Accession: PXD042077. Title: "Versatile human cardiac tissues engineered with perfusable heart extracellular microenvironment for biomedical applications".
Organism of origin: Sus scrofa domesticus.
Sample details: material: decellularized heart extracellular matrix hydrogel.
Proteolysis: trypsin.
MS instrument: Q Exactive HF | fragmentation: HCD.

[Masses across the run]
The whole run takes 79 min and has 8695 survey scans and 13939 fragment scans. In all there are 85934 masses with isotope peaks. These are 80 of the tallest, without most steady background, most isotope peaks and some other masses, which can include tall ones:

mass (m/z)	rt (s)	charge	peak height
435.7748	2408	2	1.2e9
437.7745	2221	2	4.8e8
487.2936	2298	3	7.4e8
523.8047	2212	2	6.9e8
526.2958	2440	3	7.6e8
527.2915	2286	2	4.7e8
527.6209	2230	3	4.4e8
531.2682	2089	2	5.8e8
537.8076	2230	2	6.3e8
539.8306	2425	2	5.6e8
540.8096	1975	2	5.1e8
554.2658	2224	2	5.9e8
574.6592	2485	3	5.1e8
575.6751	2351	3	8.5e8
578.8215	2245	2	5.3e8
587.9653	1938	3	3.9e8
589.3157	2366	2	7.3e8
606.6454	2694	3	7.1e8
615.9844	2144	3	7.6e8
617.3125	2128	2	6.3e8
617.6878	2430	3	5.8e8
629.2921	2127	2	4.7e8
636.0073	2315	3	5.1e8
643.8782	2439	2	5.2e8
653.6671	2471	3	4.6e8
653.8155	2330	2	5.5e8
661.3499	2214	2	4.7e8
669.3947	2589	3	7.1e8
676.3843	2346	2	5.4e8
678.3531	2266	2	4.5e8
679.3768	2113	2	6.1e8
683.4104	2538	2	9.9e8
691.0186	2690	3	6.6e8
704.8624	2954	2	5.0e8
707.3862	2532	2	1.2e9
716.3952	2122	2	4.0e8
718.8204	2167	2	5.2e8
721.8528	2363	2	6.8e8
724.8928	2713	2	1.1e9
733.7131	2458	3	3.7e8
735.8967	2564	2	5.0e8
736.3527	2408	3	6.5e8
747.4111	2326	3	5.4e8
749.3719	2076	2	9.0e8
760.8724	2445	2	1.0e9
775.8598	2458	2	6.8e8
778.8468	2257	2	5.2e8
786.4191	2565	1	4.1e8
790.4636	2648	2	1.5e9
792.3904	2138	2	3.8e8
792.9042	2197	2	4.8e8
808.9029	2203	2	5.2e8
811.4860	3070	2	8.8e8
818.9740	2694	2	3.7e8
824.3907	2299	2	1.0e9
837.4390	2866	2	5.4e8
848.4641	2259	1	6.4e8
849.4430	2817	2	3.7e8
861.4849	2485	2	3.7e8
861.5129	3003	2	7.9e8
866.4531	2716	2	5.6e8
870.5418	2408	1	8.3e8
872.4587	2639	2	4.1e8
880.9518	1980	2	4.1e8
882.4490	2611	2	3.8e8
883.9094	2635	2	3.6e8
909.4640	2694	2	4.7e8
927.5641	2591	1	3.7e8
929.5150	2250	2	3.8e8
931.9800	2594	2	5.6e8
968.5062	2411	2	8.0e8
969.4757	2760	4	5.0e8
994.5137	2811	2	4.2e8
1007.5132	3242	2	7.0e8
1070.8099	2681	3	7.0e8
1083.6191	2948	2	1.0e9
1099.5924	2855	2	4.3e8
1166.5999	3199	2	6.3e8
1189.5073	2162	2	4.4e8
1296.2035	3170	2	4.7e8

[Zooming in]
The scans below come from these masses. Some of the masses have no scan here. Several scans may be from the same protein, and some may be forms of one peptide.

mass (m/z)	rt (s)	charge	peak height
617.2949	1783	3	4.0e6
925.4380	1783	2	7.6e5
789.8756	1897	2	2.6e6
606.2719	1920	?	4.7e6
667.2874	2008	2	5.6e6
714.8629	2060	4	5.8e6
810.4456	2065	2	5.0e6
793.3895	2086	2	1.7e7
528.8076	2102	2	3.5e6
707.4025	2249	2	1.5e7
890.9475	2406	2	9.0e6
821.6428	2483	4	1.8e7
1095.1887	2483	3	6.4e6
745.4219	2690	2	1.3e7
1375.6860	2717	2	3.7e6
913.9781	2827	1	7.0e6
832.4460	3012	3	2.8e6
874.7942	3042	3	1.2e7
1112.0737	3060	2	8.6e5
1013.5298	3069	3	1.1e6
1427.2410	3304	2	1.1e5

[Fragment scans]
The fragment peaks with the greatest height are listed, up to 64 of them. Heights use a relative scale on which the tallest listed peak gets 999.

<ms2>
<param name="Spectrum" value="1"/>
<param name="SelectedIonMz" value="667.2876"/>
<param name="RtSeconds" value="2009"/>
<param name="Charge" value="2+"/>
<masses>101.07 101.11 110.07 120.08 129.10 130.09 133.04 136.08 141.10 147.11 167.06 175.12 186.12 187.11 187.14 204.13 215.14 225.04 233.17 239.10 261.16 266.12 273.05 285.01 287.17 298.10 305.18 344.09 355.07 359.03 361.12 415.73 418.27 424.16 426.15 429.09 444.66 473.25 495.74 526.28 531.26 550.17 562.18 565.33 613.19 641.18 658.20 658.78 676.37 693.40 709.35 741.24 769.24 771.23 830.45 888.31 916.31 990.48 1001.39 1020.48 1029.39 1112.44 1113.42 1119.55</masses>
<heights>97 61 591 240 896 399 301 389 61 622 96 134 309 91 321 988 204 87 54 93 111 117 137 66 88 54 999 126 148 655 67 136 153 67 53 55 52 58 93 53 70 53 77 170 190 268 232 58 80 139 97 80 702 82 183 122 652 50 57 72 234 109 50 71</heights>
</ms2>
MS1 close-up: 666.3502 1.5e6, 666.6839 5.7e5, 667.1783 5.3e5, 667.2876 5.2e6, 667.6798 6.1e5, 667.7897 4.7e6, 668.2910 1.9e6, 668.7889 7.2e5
Candidates:
#1 C[Pyro-carbamidomethyl]EAC[Carbamidomethyl]HQFITGK: 75%
Explained peaks: 101.07 is imm Q, 101.11 is imm K, 110.07 is imm H, 120.08 is imm F, 129.10 is y1-H2O, 130.09 is y1-NH3, 133.04 is imm C(cam), 147.11 is y1, 186.12 is y2-H2O, 187.11 is y2-NH3, 187.14 is internal IT-CO, 204.13 is y2, 215.14 is internal IT, 266.12 is internal HQ, 273.05 is b2, 287.17 is y3-H2O, 298.10 is internal C[Carbamidomethyl]H, 305.18 is y3, 344.09 is b3, 361.12 is internal EAC[Carbamidomethyl], 415.73 is y7++, 418.27 is y4, 426.15 is internal C[Carbamidomethyl]HQ, 495.74 is y8++, 526.28 is internal HQFI, 531.26 is y9++, 565.33 is y5, 613.19 is a5, 641.18 is b5, 658.78 is precursor-NH3++, 676.37 is y6-NH3, 693.40 is y6, 769.24 is b6, 830.45 is y7, 888.31 is a7, 916.31 is b7, 990.48 is y8, 1029.39 is b8, 1112.44 is b9-H2O, 1113.42 is b9-NH3

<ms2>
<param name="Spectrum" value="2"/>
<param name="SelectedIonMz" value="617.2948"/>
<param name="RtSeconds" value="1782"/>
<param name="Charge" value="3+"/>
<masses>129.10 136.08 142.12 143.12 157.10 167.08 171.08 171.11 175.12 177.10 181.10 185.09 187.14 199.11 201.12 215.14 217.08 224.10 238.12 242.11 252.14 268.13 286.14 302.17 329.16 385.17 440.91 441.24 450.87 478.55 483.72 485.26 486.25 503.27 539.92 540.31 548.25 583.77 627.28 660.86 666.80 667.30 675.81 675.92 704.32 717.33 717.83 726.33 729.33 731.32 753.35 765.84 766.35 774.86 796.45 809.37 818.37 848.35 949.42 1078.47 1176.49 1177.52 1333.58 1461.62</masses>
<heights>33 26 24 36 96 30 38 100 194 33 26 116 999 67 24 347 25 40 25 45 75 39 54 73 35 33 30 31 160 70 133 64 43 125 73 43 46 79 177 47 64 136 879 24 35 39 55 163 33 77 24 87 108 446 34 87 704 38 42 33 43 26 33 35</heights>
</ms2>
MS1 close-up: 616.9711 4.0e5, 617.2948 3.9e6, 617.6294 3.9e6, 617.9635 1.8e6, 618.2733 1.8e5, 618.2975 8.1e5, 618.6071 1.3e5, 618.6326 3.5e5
Candidates:
#1 TLSPTPSAEGYQDGRDR: 99%
Explained peaks: 136.08 is imm Y, 157.10 is internal SP-CO, 167.08 is internal SP-H2O, 171.11 is internal PT-CO, 175.12 is y1, 181.10 is internal PT-H2O, 185.09 is internal SP, 187.14 is a2, 199.11 is internal PT, 201.12 is internal LS, 215.14 is b2, 252.14 is y4++, 268.13 is internal SPT-H2O, 286.14 is internal SPT, 302.17 is b3, 329.16 is internal DGR, 385.17 is internal PSAE, 483.72 is y8++, 503.27 is y4, 548.25 is y9++, 583.77 is y10++, 627.28 is y11++, 666.80 is y12-H2O++, 667.30 is y12-NH3++, 675.81 is y12++, 717.33 is y13-H2O++, 717.83 is y13-H2O++ iso1, 726.33 is y13++, 729.33 is y6-NH3, 765.84 is y14-H2O++, 766.35 is y14-H2O++ iso1, 774.86 is y14++, 809.37 is y15-H2O++, 818.37 is y15++, 1333.58 is y12-NH3

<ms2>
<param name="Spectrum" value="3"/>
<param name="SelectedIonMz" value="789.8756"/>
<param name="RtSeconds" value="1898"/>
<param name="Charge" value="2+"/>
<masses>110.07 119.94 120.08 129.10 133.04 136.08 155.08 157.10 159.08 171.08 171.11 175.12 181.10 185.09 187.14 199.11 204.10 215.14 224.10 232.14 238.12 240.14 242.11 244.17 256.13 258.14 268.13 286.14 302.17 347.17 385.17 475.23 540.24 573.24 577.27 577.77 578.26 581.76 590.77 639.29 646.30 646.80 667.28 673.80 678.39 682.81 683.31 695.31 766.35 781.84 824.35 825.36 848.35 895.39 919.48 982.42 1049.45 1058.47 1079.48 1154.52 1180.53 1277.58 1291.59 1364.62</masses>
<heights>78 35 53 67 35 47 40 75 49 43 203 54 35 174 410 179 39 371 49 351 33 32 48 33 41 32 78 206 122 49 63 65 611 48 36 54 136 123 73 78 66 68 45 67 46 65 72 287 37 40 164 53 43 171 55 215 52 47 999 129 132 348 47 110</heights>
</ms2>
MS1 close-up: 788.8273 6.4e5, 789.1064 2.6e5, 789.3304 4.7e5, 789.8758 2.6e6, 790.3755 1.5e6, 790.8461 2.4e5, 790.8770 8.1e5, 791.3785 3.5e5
Against scan 2, the neutral mass is about 271.13 Da lighter. Recurring here: scan 2's b2, b3 and y1. Shifted by that mass, divided by the ion's charge: scan 2's y4 to 232.14 (y2 here), y12++ to 540.24 (y10++ here), y13++ to 590.77 (y11++ here), y14++ to 639.29 (y12++ here), y15++ to 682.81 (y13++ here).
Candidates:
#1 TLSPTPSAEGYQDGR: 99%
Explained peaks: 136.08 is imm Y, 157.10 is internal SP-CO, 159.08 is internal SA, 171.11 is internal PT-CO, 175.12 is y1, 181.10 is internal PT-H2O, 185.09 is internal SP, 187.14 is a2, 199.11 is internal PT, 215.14 is b2, 232.14 is y2, 238.12 is internal PSA-H2O, 256.13 is internal PSA, 268.13 is internal SPT-H2O, 286.14 is internal SPT, 302.17 is b3, 347.17 is y3, 385.17 is internal PSAE, 475.23 is y4, 540.24 is y10++, 581.76 is y11-H2O++, 590.77 is y11++, 639.29 is y12++, 673.80 is y13-H2O++, 682.81 is y13++, 683.31 is y13++ iso1, 695.31 is y6, 824.35 is y7, 895.39 is y8, 982.42 is y9, 1079.48 is y10, 1180.53 is y11, 1277.58 is y12, 1364.62 is y13

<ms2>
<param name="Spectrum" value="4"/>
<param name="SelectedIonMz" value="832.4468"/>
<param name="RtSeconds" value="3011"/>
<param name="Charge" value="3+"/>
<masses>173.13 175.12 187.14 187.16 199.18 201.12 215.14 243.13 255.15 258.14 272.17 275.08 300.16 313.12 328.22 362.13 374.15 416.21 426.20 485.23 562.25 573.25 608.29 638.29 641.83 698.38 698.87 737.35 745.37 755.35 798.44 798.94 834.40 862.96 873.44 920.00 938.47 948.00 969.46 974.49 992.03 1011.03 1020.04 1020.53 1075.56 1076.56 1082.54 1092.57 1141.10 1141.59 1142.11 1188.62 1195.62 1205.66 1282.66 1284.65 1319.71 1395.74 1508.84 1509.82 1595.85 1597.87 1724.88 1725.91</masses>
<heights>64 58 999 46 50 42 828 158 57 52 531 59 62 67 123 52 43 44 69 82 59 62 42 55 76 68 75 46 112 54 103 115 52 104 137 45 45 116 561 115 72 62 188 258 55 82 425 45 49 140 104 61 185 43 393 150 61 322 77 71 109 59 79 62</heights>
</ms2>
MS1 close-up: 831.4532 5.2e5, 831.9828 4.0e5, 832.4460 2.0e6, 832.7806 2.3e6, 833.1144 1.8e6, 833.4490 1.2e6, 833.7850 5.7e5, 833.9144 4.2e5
Candidates:
#1 TLLEGSGLESILSIIHSC[Carbamidomethyl]LAEPR: 99%
Explained peaks: 173.13 is internal SI-CO, 175.12 is y1, 187.14 is a2, 201.12 is internal SI, 215.14 is b2, 243.13 is internal LE, 255.15 is y2-NH3, 258.14 is internal SGL, 272.17 is y2, 300.16 is internal LEG, 328.22 is b3, 485.23 is y8++, 641.83 is y11++, 698.38 is y12++, 698.87 is y12++ iso1, 745.37 is y6, 798.44 is y14++, 798.94 is y14++ iso1, 862.96 is y15++, 948.00 is y17++, 969.46 is y8, 1011.03 is y19-H2O++, 1020.04 is y19++, 1020.53 is y19++ iso1, 1075.56 is y20-H2O++, 1082.54 is y9, 1141.10 is y21++, 1188.62 is y22-H2O++, 1195.62 is y10, 1282.66 is y11, 1395.74 is y12, 1508.84 is y13, 1595.85 is y14, 1724.88 is y15

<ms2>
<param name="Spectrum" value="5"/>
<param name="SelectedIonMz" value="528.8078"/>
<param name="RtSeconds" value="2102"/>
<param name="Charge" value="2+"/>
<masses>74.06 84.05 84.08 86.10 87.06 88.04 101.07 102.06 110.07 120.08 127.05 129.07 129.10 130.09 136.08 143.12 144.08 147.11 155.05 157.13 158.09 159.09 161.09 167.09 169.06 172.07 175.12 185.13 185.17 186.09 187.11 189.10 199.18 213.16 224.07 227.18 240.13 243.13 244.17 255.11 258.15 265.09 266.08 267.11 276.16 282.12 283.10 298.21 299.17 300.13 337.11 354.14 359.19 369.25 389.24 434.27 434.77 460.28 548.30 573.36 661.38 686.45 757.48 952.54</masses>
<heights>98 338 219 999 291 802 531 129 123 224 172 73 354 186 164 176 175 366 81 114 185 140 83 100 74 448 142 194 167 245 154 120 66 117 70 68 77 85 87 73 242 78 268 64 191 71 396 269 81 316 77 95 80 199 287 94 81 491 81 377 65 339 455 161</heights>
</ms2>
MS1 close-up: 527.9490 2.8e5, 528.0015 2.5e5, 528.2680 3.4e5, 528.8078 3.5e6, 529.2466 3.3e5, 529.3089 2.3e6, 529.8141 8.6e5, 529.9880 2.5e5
Candidates:
#1 NGQALLALEK: 99%
Explained peaks: 84.05 is imm E-H2O, 84.08 is imm K-NH3, 86.10 is imm L/I, 87.06 is a1, 101.07 is imm Q, 102.06 is imm E, 129.10 is y1-H2O, 130.09 is y1-NH3, 144.08 is a2, 147.11 is y1, 155.05 is b2-NH3, 157.13 is internal AL-CO, 158.09 is internal GQ-CO, 172.07 is b2, 185.13 is internal AL, 186.09 is internal GQ, 199.18 is internal LL-CO, 227.18 is internal LL, 243.13 is internal LE, 258.15 is y2-H2O, 276.16 is y2, 282.12 is b3-H2O, 283.10 is b3-NH3, 298.21 is internal ALL, 300.13 is b3, 354.14 is b4-NH3, 369.25 is internal ALLA, 389.24 is y3, 434.27 is y8-H2O++, 460.28 is y4, 573.36 is y5, 686.45 is y6, 757.48 is y7

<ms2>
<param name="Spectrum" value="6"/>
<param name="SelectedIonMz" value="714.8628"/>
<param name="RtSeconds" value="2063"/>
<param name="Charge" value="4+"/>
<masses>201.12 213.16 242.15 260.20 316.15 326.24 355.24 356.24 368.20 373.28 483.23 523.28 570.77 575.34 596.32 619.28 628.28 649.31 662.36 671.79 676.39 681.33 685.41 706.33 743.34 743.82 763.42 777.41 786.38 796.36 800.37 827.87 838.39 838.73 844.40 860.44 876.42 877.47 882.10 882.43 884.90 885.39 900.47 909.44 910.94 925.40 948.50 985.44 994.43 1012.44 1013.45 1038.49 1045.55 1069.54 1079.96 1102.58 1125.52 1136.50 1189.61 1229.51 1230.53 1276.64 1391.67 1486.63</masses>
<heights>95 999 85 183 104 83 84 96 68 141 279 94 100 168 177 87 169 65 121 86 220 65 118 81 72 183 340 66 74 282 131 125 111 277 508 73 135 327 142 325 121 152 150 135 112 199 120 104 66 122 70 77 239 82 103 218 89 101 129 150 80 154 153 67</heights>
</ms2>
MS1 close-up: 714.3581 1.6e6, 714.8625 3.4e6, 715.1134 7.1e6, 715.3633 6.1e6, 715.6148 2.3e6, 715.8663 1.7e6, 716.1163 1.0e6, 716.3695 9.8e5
Candidates:
#1 LVIPNRDPTDESKDSSGPANSTSDLLK: 99%
Explained peaks: 213.16 is b2, 260.20 is y2, 316.15 is internal SDL, 326.24 is b3, 368.20 is internal PNR, 373.28 is y3, 483.23 is internal PNRD, 523.28 is y10++, 575.34 is y5, 676.39 is y6, 681.33 is internal PNRDPT, 763.42 is y7, 844.40 is y24+++, 860.44 is y8-NH3, 877.47 is y8, 882.10 is y25+++, 882.43 is y25+++ iso1, 948.50 is y9, 1045.55 is y10, 1102.58 is y11, 1189.61 is y12, 1276.64 is y13, 1391.67 is y14

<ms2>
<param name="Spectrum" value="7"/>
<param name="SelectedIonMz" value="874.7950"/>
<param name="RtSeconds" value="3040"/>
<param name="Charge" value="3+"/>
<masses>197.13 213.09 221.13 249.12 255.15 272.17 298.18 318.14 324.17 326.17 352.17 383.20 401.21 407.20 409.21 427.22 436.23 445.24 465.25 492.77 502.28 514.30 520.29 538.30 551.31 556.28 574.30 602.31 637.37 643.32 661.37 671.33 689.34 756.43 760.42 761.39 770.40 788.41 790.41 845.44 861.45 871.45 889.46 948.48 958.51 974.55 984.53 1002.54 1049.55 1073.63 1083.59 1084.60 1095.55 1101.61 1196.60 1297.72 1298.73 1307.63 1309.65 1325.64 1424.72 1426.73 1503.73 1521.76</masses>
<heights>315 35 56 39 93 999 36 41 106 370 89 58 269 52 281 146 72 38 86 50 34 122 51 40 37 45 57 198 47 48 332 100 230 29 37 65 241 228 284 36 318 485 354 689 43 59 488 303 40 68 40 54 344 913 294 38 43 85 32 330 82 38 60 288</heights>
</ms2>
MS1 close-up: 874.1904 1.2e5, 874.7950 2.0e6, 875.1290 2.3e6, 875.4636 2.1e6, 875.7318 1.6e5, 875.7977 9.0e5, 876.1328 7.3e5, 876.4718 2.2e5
Candidates: unidentified

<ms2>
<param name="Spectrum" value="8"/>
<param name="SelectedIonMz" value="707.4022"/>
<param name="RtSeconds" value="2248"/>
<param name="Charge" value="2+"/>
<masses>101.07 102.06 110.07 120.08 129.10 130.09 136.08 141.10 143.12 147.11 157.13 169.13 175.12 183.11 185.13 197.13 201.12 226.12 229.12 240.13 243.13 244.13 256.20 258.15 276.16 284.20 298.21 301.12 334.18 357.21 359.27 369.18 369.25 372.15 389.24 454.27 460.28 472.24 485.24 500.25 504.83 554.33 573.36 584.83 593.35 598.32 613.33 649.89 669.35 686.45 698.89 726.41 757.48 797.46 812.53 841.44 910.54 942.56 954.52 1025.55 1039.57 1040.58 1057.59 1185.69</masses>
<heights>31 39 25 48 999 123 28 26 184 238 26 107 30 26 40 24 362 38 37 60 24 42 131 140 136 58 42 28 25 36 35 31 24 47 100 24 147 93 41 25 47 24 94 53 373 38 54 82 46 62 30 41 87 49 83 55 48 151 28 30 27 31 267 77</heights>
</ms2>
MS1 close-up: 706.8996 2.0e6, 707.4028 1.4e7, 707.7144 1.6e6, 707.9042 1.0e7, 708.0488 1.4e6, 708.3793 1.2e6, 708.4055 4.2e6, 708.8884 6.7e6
Compared with scan 5, the neutral mass is about 357.19 Da heavier. Recurring here: that scan's y1, y2, y3, y4, y5, y6 and y7.
Candidates:
#1 DIKN[Deamidated]GQALLALEK: 99%
Explained peaks: 101.07 is imm Q, 102.06 is imm E, 129.10 is y1-H2O, 130.09 is y1-NH3, 147.11 is y1, 157.13 is internal AL-CO, 185.13 is internal AL, 201.12 is a2, 229.12 is b2, 243.13 is internal LE, 244.13 is internal KN[Deamidated], 258.15 is y2-H2O, 276.16 is y2, 298.21 is internal ALL, 301.12 is internal N[Deamidated]GQ, 357.21 is b3, 369.25 is internal ALLA, 372.15 is internal N[Deamidated]GQA, 389.24 is y3, 460.28 is y4, 472.24 is b4, 573.36 is y5, 584.83 is y11-NH3++, 593.35 is y11++, 649.89 is y12++, 686.45 is y6, 698.89 is precursor-NH3++, 757.48 is y7, 841.44 is b8, 942.56 is y9, 954.52 is b9, 1057.59 is y10, 1185.69 is y11

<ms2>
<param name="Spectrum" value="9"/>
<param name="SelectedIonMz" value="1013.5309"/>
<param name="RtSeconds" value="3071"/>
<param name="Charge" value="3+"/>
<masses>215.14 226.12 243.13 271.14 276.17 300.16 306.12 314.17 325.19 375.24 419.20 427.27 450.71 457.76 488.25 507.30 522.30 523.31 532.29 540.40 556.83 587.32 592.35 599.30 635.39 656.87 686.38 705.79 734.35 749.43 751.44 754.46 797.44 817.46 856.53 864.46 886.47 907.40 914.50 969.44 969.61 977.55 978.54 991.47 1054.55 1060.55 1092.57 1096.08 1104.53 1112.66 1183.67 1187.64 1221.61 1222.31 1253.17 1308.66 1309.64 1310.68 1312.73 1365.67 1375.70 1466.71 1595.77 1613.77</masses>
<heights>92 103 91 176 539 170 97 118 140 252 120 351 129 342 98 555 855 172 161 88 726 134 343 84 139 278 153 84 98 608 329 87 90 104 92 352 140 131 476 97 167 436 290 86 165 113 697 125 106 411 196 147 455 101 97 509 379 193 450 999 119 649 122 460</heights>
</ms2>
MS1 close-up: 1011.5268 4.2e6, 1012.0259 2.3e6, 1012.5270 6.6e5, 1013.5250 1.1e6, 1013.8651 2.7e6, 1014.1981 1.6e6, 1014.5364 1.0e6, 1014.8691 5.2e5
Candidates:
#1 [Carbamidomethyl]-KLQPNLYVVAELFTGSEDLDNIFVTR: 70%
Explained peaks: 215.14 is internal EL-CO, 226.12 is internal QP, 243.13 is internal EL, 276.17 is y2, 300.16 is internal VAE, 314.17 is internal AEL, 325.19 is internal PNL, 375.24 is y3, 427.27 is b3, 457.76 is b7++, 488.25 is internal PNLY, 507.30 is b8++, 522.30 is y4, 556.83 is b9++, 587.32 is internal PNLYV, 592.35 is b10++, 635.39 is y5, 656.87 is b11++, 749.43 is y6, 751.44 is b6, 864.46 is y7, 914.50 is b7, 977.55 is y8, 1054.55 is y19-NH3++, 1092.57 is y9, 1112.66 is b9, 1183.67 is b10, 1221.61 is y10, 1308.66 is y11, 1312.73 is b11, 1365.67 is y12, 1466.71 is y13, 1595.77 is y14-H2O, 1613.77 is y14

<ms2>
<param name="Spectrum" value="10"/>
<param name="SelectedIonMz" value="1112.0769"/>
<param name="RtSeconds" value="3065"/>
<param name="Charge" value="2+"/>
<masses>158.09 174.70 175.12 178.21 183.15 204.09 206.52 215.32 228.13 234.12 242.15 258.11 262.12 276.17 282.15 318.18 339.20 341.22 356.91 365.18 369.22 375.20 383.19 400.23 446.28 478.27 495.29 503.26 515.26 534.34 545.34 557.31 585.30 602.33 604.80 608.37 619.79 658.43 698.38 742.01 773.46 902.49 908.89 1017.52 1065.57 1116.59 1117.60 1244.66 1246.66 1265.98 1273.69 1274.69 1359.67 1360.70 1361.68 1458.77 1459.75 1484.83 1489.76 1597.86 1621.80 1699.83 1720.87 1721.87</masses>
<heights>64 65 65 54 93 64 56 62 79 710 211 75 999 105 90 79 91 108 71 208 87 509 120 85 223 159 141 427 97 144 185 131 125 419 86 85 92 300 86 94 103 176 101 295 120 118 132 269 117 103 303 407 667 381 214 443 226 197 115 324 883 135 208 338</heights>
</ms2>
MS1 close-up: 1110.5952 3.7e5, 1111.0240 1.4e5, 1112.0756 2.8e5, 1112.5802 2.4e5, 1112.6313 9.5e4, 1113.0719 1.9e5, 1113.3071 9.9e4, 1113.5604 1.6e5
Candidates:
#1 [Carbamidomethyl]-GFIQVYVDQVDEDIVAVTR: 40%
Explained peaks: 158.09 is y1-NH3, 175.12 is y1, 228.13 is internal QV, 234.12 is a2, 242.15 is internal IQ, 262.12 is b2, 276.17 is y2, 341.22 is internal IQV, 375.20 is b3, 446.28 is y4, 503.26 is b4, 545.34 is y5, 585.30 is b5-NH3, 602.33 is b5, 658.43 is y6, 773.46 is y7, 902.49 is y8, 1017.52 is y9, 1116.59 is y10, 1117.60 is y10 iso1, 1244.66 is y11, 1359.67 is y12, 1458.77 is y13, 1621.80 is y14, 1720.87 is y15, 1721.87 is y15 iso1

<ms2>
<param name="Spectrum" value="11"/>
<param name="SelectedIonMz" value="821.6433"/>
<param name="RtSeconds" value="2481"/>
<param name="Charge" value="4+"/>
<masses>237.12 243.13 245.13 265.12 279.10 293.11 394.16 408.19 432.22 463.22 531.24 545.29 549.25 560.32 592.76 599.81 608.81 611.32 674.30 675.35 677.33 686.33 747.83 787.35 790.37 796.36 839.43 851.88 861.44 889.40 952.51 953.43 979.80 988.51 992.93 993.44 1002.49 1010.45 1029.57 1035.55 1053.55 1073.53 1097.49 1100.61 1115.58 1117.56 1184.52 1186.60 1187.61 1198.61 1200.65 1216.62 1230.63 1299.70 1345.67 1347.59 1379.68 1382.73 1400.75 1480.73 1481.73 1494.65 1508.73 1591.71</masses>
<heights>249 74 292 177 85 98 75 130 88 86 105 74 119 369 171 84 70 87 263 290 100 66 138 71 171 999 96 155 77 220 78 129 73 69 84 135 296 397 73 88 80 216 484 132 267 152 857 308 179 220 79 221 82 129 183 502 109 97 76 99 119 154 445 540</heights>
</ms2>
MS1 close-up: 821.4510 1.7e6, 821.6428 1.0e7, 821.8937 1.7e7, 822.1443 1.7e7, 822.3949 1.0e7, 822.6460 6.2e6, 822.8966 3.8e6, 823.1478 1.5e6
Candidates:
#1 AIYDIERPDLITYEPFYSSGYDDKQER: 99%
Explained peaks: 237.12 is internal TY-CO, 243.13 is internal IE, 245.13 is internal PF, 265.12 is internal TY, 279.10 is internal YD, 293.11 is internal YE, 394.16 is internal TYE, 408.19 is internal PFY, 432.22 is y3, 463.22 is b4, 531.24 is y13+++, 549.25 is y9++, 560.32 is y4, 592.76 is y10++, 674.30 is y11++, 675.35 is y5, 747.83 is y12++, 787.35 is y13-H2O++, 790.37 is y6, 796.36 is y13++, 851.88 is y14-H2O++, 861.44 is b7, 953.43 is y7, 992.93 is y16++, 993.44 is y8-NH3, 1010.45 is y8, 1073.53 is b9, 1097.49 is y9, 1184.52 is y10, 1299.70 is b11, 1347.59 is y11, 1382.73 is b12-H2O, 1400.75 is b12, 1494.65 is y12, 1591.71 is y13

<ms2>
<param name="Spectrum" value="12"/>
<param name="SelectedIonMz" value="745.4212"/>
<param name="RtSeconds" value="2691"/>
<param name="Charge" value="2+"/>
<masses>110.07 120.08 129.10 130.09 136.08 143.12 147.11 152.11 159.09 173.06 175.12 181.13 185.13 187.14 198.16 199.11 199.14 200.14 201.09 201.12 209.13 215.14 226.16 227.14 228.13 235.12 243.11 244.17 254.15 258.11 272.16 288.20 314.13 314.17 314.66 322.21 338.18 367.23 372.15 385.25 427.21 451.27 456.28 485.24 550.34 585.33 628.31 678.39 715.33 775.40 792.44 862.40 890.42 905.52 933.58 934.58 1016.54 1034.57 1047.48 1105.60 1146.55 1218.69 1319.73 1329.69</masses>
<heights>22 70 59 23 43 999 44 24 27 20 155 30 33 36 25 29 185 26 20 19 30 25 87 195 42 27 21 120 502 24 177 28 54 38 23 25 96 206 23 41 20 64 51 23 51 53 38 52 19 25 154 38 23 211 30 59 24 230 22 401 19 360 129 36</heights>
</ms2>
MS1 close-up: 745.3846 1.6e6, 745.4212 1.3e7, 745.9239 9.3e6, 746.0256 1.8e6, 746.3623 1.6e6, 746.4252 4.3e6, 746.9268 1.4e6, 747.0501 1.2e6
Candidates:
#1 [Carbamidomethyl]-LTLAELNQVLYR: 85%
Explained peaks: 136.08 is imm Y, 143.12 is a1, 175.12 is y1, 185.13 is internal LA, 187.14 is internal TL-CO, 200.14 is internal LN-CO, 201.09 is internal AE, 215.14 is internal TL, 228.13 is internal LN, 243.11 is internal NQ, 244.17 is a2, 254.15 is b2-H2O, 272.16 is b2, 314.17 is internal LAE, 338.18 is y2, 367.23 is b3-H2O, 385.25 is b3, 451.27 is y3, 456.28 is b4, 485.24 is internal ELNQ, 550.34 is y4, 585.33 is b5, 678.39 is y5, 792.44 is y6, 905.52 is y7, 1034.57 is y8, 1105.60 is y9, 1218.69 is y10, 1319.73 is y11

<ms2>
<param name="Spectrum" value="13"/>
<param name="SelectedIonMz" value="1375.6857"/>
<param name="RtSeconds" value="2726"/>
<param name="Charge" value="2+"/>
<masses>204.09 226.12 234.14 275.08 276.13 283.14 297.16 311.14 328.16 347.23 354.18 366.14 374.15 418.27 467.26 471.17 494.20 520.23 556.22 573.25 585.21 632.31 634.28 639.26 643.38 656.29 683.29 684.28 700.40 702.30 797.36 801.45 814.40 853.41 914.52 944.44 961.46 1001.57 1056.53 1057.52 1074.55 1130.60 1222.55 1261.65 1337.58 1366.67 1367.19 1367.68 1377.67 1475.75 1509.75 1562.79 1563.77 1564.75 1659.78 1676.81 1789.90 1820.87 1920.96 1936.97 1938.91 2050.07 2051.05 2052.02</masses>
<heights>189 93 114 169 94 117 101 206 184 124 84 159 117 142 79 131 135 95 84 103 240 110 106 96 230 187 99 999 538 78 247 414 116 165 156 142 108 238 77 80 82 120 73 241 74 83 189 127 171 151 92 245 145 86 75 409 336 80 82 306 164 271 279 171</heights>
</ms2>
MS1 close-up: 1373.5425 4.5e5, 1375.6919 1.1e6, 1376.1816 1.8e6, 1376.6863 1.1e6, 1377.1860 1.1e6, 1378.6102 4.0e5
Candidates:
#1 QGAAC[Carbamidomethyl]NVLFLNSVDMESLTGPQAISK: 99%
Explained peaks: 226.12 is internal PQ, 234.14 is y2, 275.08 is internal C[Carbamidomethyl]N, 283.14 is internal GPQ, 297.16 is internal PQA, 311.14 is b4-NH3, 328.16 is b4, 347.23 is y3, 354.18 is internal GPQA, 374.15 is internal C[Carbamidomethyl]NV, 418.27 is y4, 471.17 is b5-NH3, 585.21 is b6-NH3, 643.38 is y6, 683.29 is b7-H2O, 684.28 is b7-NH3, 700.40 is y7, 797.36 is b8-NH3, 801.45 is y8, 814.40 is b8, 914.52 is y9, 944.44 is b9-NH3, 961.46 is b9, 1001.57 is y10, 1056.53 is b10-H2O, 1057.52 is b10-NH3, 1074.55 is b10, 1130.60 is y11, 1261.65 is y12, 1366.67 is precursor-H2O++, 1475.75 is y14, 1562.79 is y15, 1659.78 is y16-NH3, 1676.81 is y16, 1789.90 is y17, 1936.97 is y18, 2050.07 is y19

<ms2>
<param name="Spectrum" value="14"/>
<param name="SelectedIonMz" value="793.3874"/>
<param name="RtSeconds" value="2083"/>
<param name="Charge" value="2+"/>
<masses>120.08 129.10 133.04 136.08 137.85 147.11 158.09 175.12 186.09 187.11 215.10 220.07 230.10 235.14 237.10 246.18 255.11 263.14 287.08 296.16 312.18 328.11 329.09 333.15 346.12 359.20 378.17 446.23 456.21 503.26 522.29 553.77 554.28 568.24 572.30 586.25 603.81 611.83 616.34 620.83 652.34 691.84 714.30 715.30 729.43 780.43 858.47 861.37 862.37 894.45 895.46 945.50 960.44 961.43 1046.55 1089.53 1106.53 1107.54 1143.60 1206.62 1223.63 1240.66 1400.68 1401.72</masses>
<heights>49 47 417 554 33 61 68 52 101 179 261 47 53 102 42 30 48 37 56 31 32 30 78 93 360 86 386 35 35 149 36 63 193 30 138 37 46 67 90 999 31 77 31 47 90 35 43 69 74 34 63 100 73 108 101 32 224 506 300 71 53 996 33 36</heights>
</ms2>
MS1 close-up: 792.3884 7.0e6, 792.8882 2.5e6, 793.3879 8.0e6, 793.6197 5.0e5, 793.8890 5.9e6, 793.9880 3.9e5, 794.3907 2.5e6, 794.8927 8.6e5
Candidates:
#1 NAC[Carbamidomethyl]PPTSELLGSPSR: 99%
Explained peaks: 133.04 is imm C(cam), 158.09 is a2, 175.12 is y1, 186.09 is b2, 296.16 is internal PPT, 329.09 is b3-NH3, 346.12 is b3, 359.20 is y3, 446.23 is y4, 503.26 is y5, 572.30 is y11++, 611.83 is y12-H2O++, 616.34 is y6, 620.83 is y12++, 691.84 is y13-H2O++, 729.43 is y7, 858.47 is y8, 945.50 is y9, 1046.55 is y10, 1143.60 is y11, 1223.63 is y12-NH3, 1240.66 is y12, 1400.68 is y13
Probably mixed in: DVYVPDDKEEFVK [z=2] - 147.11 is y1, 215.10 is b2, 246.18 is y2, 378.17 is b3, 522.29 is y4, 894.45 is y7, 1106.53 is y9

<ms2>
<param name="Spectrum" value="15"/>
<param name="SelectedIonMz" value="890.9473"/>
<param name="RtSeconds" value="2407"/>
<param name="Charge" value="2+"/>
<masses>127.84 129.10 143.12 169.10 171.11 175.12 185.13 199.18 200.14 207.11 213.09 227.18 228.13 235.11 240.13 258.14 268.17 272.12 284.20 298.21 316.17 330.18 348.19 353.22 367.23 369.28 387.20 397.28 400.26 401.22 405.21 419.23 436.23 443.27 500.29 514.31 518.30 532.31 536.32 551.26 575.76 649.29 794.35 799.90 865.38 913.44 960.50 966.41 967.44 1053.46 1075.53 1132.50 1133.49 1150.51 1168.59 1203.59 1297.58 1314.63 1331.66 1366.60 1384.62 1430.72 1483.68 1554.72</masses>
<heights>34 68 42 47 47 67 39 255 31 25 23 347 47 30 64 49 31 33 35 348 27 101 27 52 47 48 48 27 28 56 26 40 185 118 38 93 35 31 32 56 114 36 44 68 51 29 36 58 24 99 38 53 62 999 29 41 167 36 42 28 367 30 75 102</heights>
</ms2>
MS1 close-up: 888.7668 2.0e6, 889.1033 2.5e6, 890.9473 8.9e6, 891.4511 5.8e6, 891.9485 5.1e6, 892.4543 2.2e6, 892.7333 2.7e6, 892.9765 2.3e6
Candidates:
#1 IIAVSFPSTANEDNFR: 99%
Explained peaks: 143.12 is internal AV-CO, 171.11 is internal AV, 175.12 is y1, 185.13 is internal IA, 199.18 is a2, 207.11 is internal SF-CO, 227.18 is b2, 235.11 is internal SF, 240.13 is internal AVS-H2O, 258.14 is internal AVS, 284.20 is internal IAV, 298.21 is b3, 369.28 is a4, 397.28 is b4, 405.21 is internal AVSF, 436.23 is y3, 551.26 is y4, 575.76 is y10++, 649.29 is y11++, 794.35 is y6, 865.38 is y7, 1053.46 is y9, 1132.50 is y10-H2O, 1133.49 is y10-NH3, 1150.51 is y10, 1297.58 is y11, 1366.60 is y12-H2O, 1384.62 is y12, 1483.68 is y13, 1554.72 is y14

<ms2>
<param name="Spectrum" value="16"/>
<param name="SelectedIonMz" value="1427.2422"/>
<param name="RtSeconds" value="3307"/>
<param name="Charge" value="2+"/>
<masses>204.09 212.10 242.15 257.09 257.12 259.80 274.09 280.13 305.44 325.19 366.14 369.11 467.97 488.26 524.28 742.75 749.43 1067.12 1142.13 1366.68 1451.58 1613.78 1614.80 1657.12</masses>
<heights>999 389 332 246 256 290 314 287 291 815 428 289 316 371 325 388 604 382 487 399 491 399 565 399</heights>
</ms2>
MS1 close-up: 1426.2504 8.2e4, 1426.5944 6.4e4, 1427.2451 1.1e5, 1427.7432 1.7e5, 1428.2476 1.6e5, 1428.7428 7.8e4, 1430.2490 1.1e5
Candidates:
#1 LQPNLYVVAELFTGSEDLDNIFVTR: 60%
Explained peaks: 242.15 is b2, 749.43 is y6, 1613.78 is y14

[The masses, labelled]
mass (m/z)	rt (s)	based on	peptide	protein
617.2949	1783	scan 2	TLSPTPSAEGYQDGRDR	Actin binding LIM protein 1 (A0A8D1MYB8)
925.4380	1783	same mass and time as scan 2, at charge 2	TLSPTPSAEGYQDGRDR	Actin binding LIM protein 1 (A0A8D1MYB8)
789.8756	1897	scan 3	TLSPTPSAEGYQDGR	Actin binding LIM protein 1 (A0A8D1MYB8)
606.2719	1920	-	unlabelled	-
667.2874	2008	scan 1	C[Pyro-carbamidomethyl]EAC[Carbamidomethyl]HQFITGK (uncertain)	Actin binding LIM protein 1 (A0A8D1MYB8), if the peptide is right
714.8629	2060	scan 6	LVIPNRDPTDESKDSSGPANSTSDLLK	Tensin 1 (A0A8D1EGZ7)
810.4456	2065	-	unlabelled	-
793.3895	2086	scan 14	NAC[Carbamidomethyl]PPTSELLGSPSR	Glutathione peroxidase (A0A8D1AC90)
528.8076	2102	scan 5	NGQALLALEK	Actin binding LIM protein 1 (A0A8D1MYB8)
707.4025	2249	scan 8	DIKN[Deamidated]GQALLALEK	Actin binding LIM protein 1 (A0A8D1MYB8)
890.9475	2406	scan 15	IIAVSFPSTANEDNFR	Tensin 1 (A0A8D1EGZ7)
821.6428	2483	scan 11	AIYDIERPDLITYEPFYSSGYDDKQER	Actin binding LIM protein 1 (A0A8D1MYB8)
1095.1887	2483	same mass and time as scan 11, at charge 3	AIYDIERPDLITYEPFYSSGYDDKQER	Actin binding LIM protein 1 (A0A8D1MYB8)
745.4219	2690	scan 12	[Carbamidomethyl]-LTLAELNQVLYR	Glycogen debranching enzyme (A0A8D2C351)
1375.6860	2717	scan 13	QGAAC[Carbamidomethyl]NVLFLNSVDMESLTGPQAISK	Tensin 1 (A0A8D1EGZ7)
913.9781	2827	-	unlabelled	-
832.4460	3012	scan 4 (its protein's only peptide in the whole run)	TLLEGSGLESILSIIHSC[Carbamidomethyl]LAEPR	Fatty acid synthase (A0A4X1U8L3) (rests on one peptide)
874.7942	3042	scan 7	unlabelled	-
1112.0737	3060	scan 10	[Carbamidomethyl]-GFIQVYVDQVDEDIVAVTR (only a guess)	Glycogen debranching enzyme (A0A8D2C351), if the peptide is right
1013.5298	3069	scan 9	[Carbamidomethyl]-KLQPNLYVVAELFTGSEDLDNIFVTR (uncertain)	Glycogen debranching enzyme (A0A8D2C351), if the peptide is right
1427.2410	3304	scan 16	LQPNLYVVAELFTGSEDLDNIFVTR (uncertain)	Glycogen debranching enzyme (A0A8D2C351), if the peptide is right

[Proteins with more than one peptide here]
- Scans 2, 3, 5, 8 and 11: 5 peptides of Actin binding LIM protein 1 (A0A8D1MYB8). These scans cover residues 162-174, 352-378 and 387-403 of its 778 residues. Scan 1 may belong here too.
- Scans 6, 13 and 15: 3 peptides of Tensin 1 (A0A8D1EGZ7). These scans cover residues 254-269 and 1827-1879 of its 1994 residues.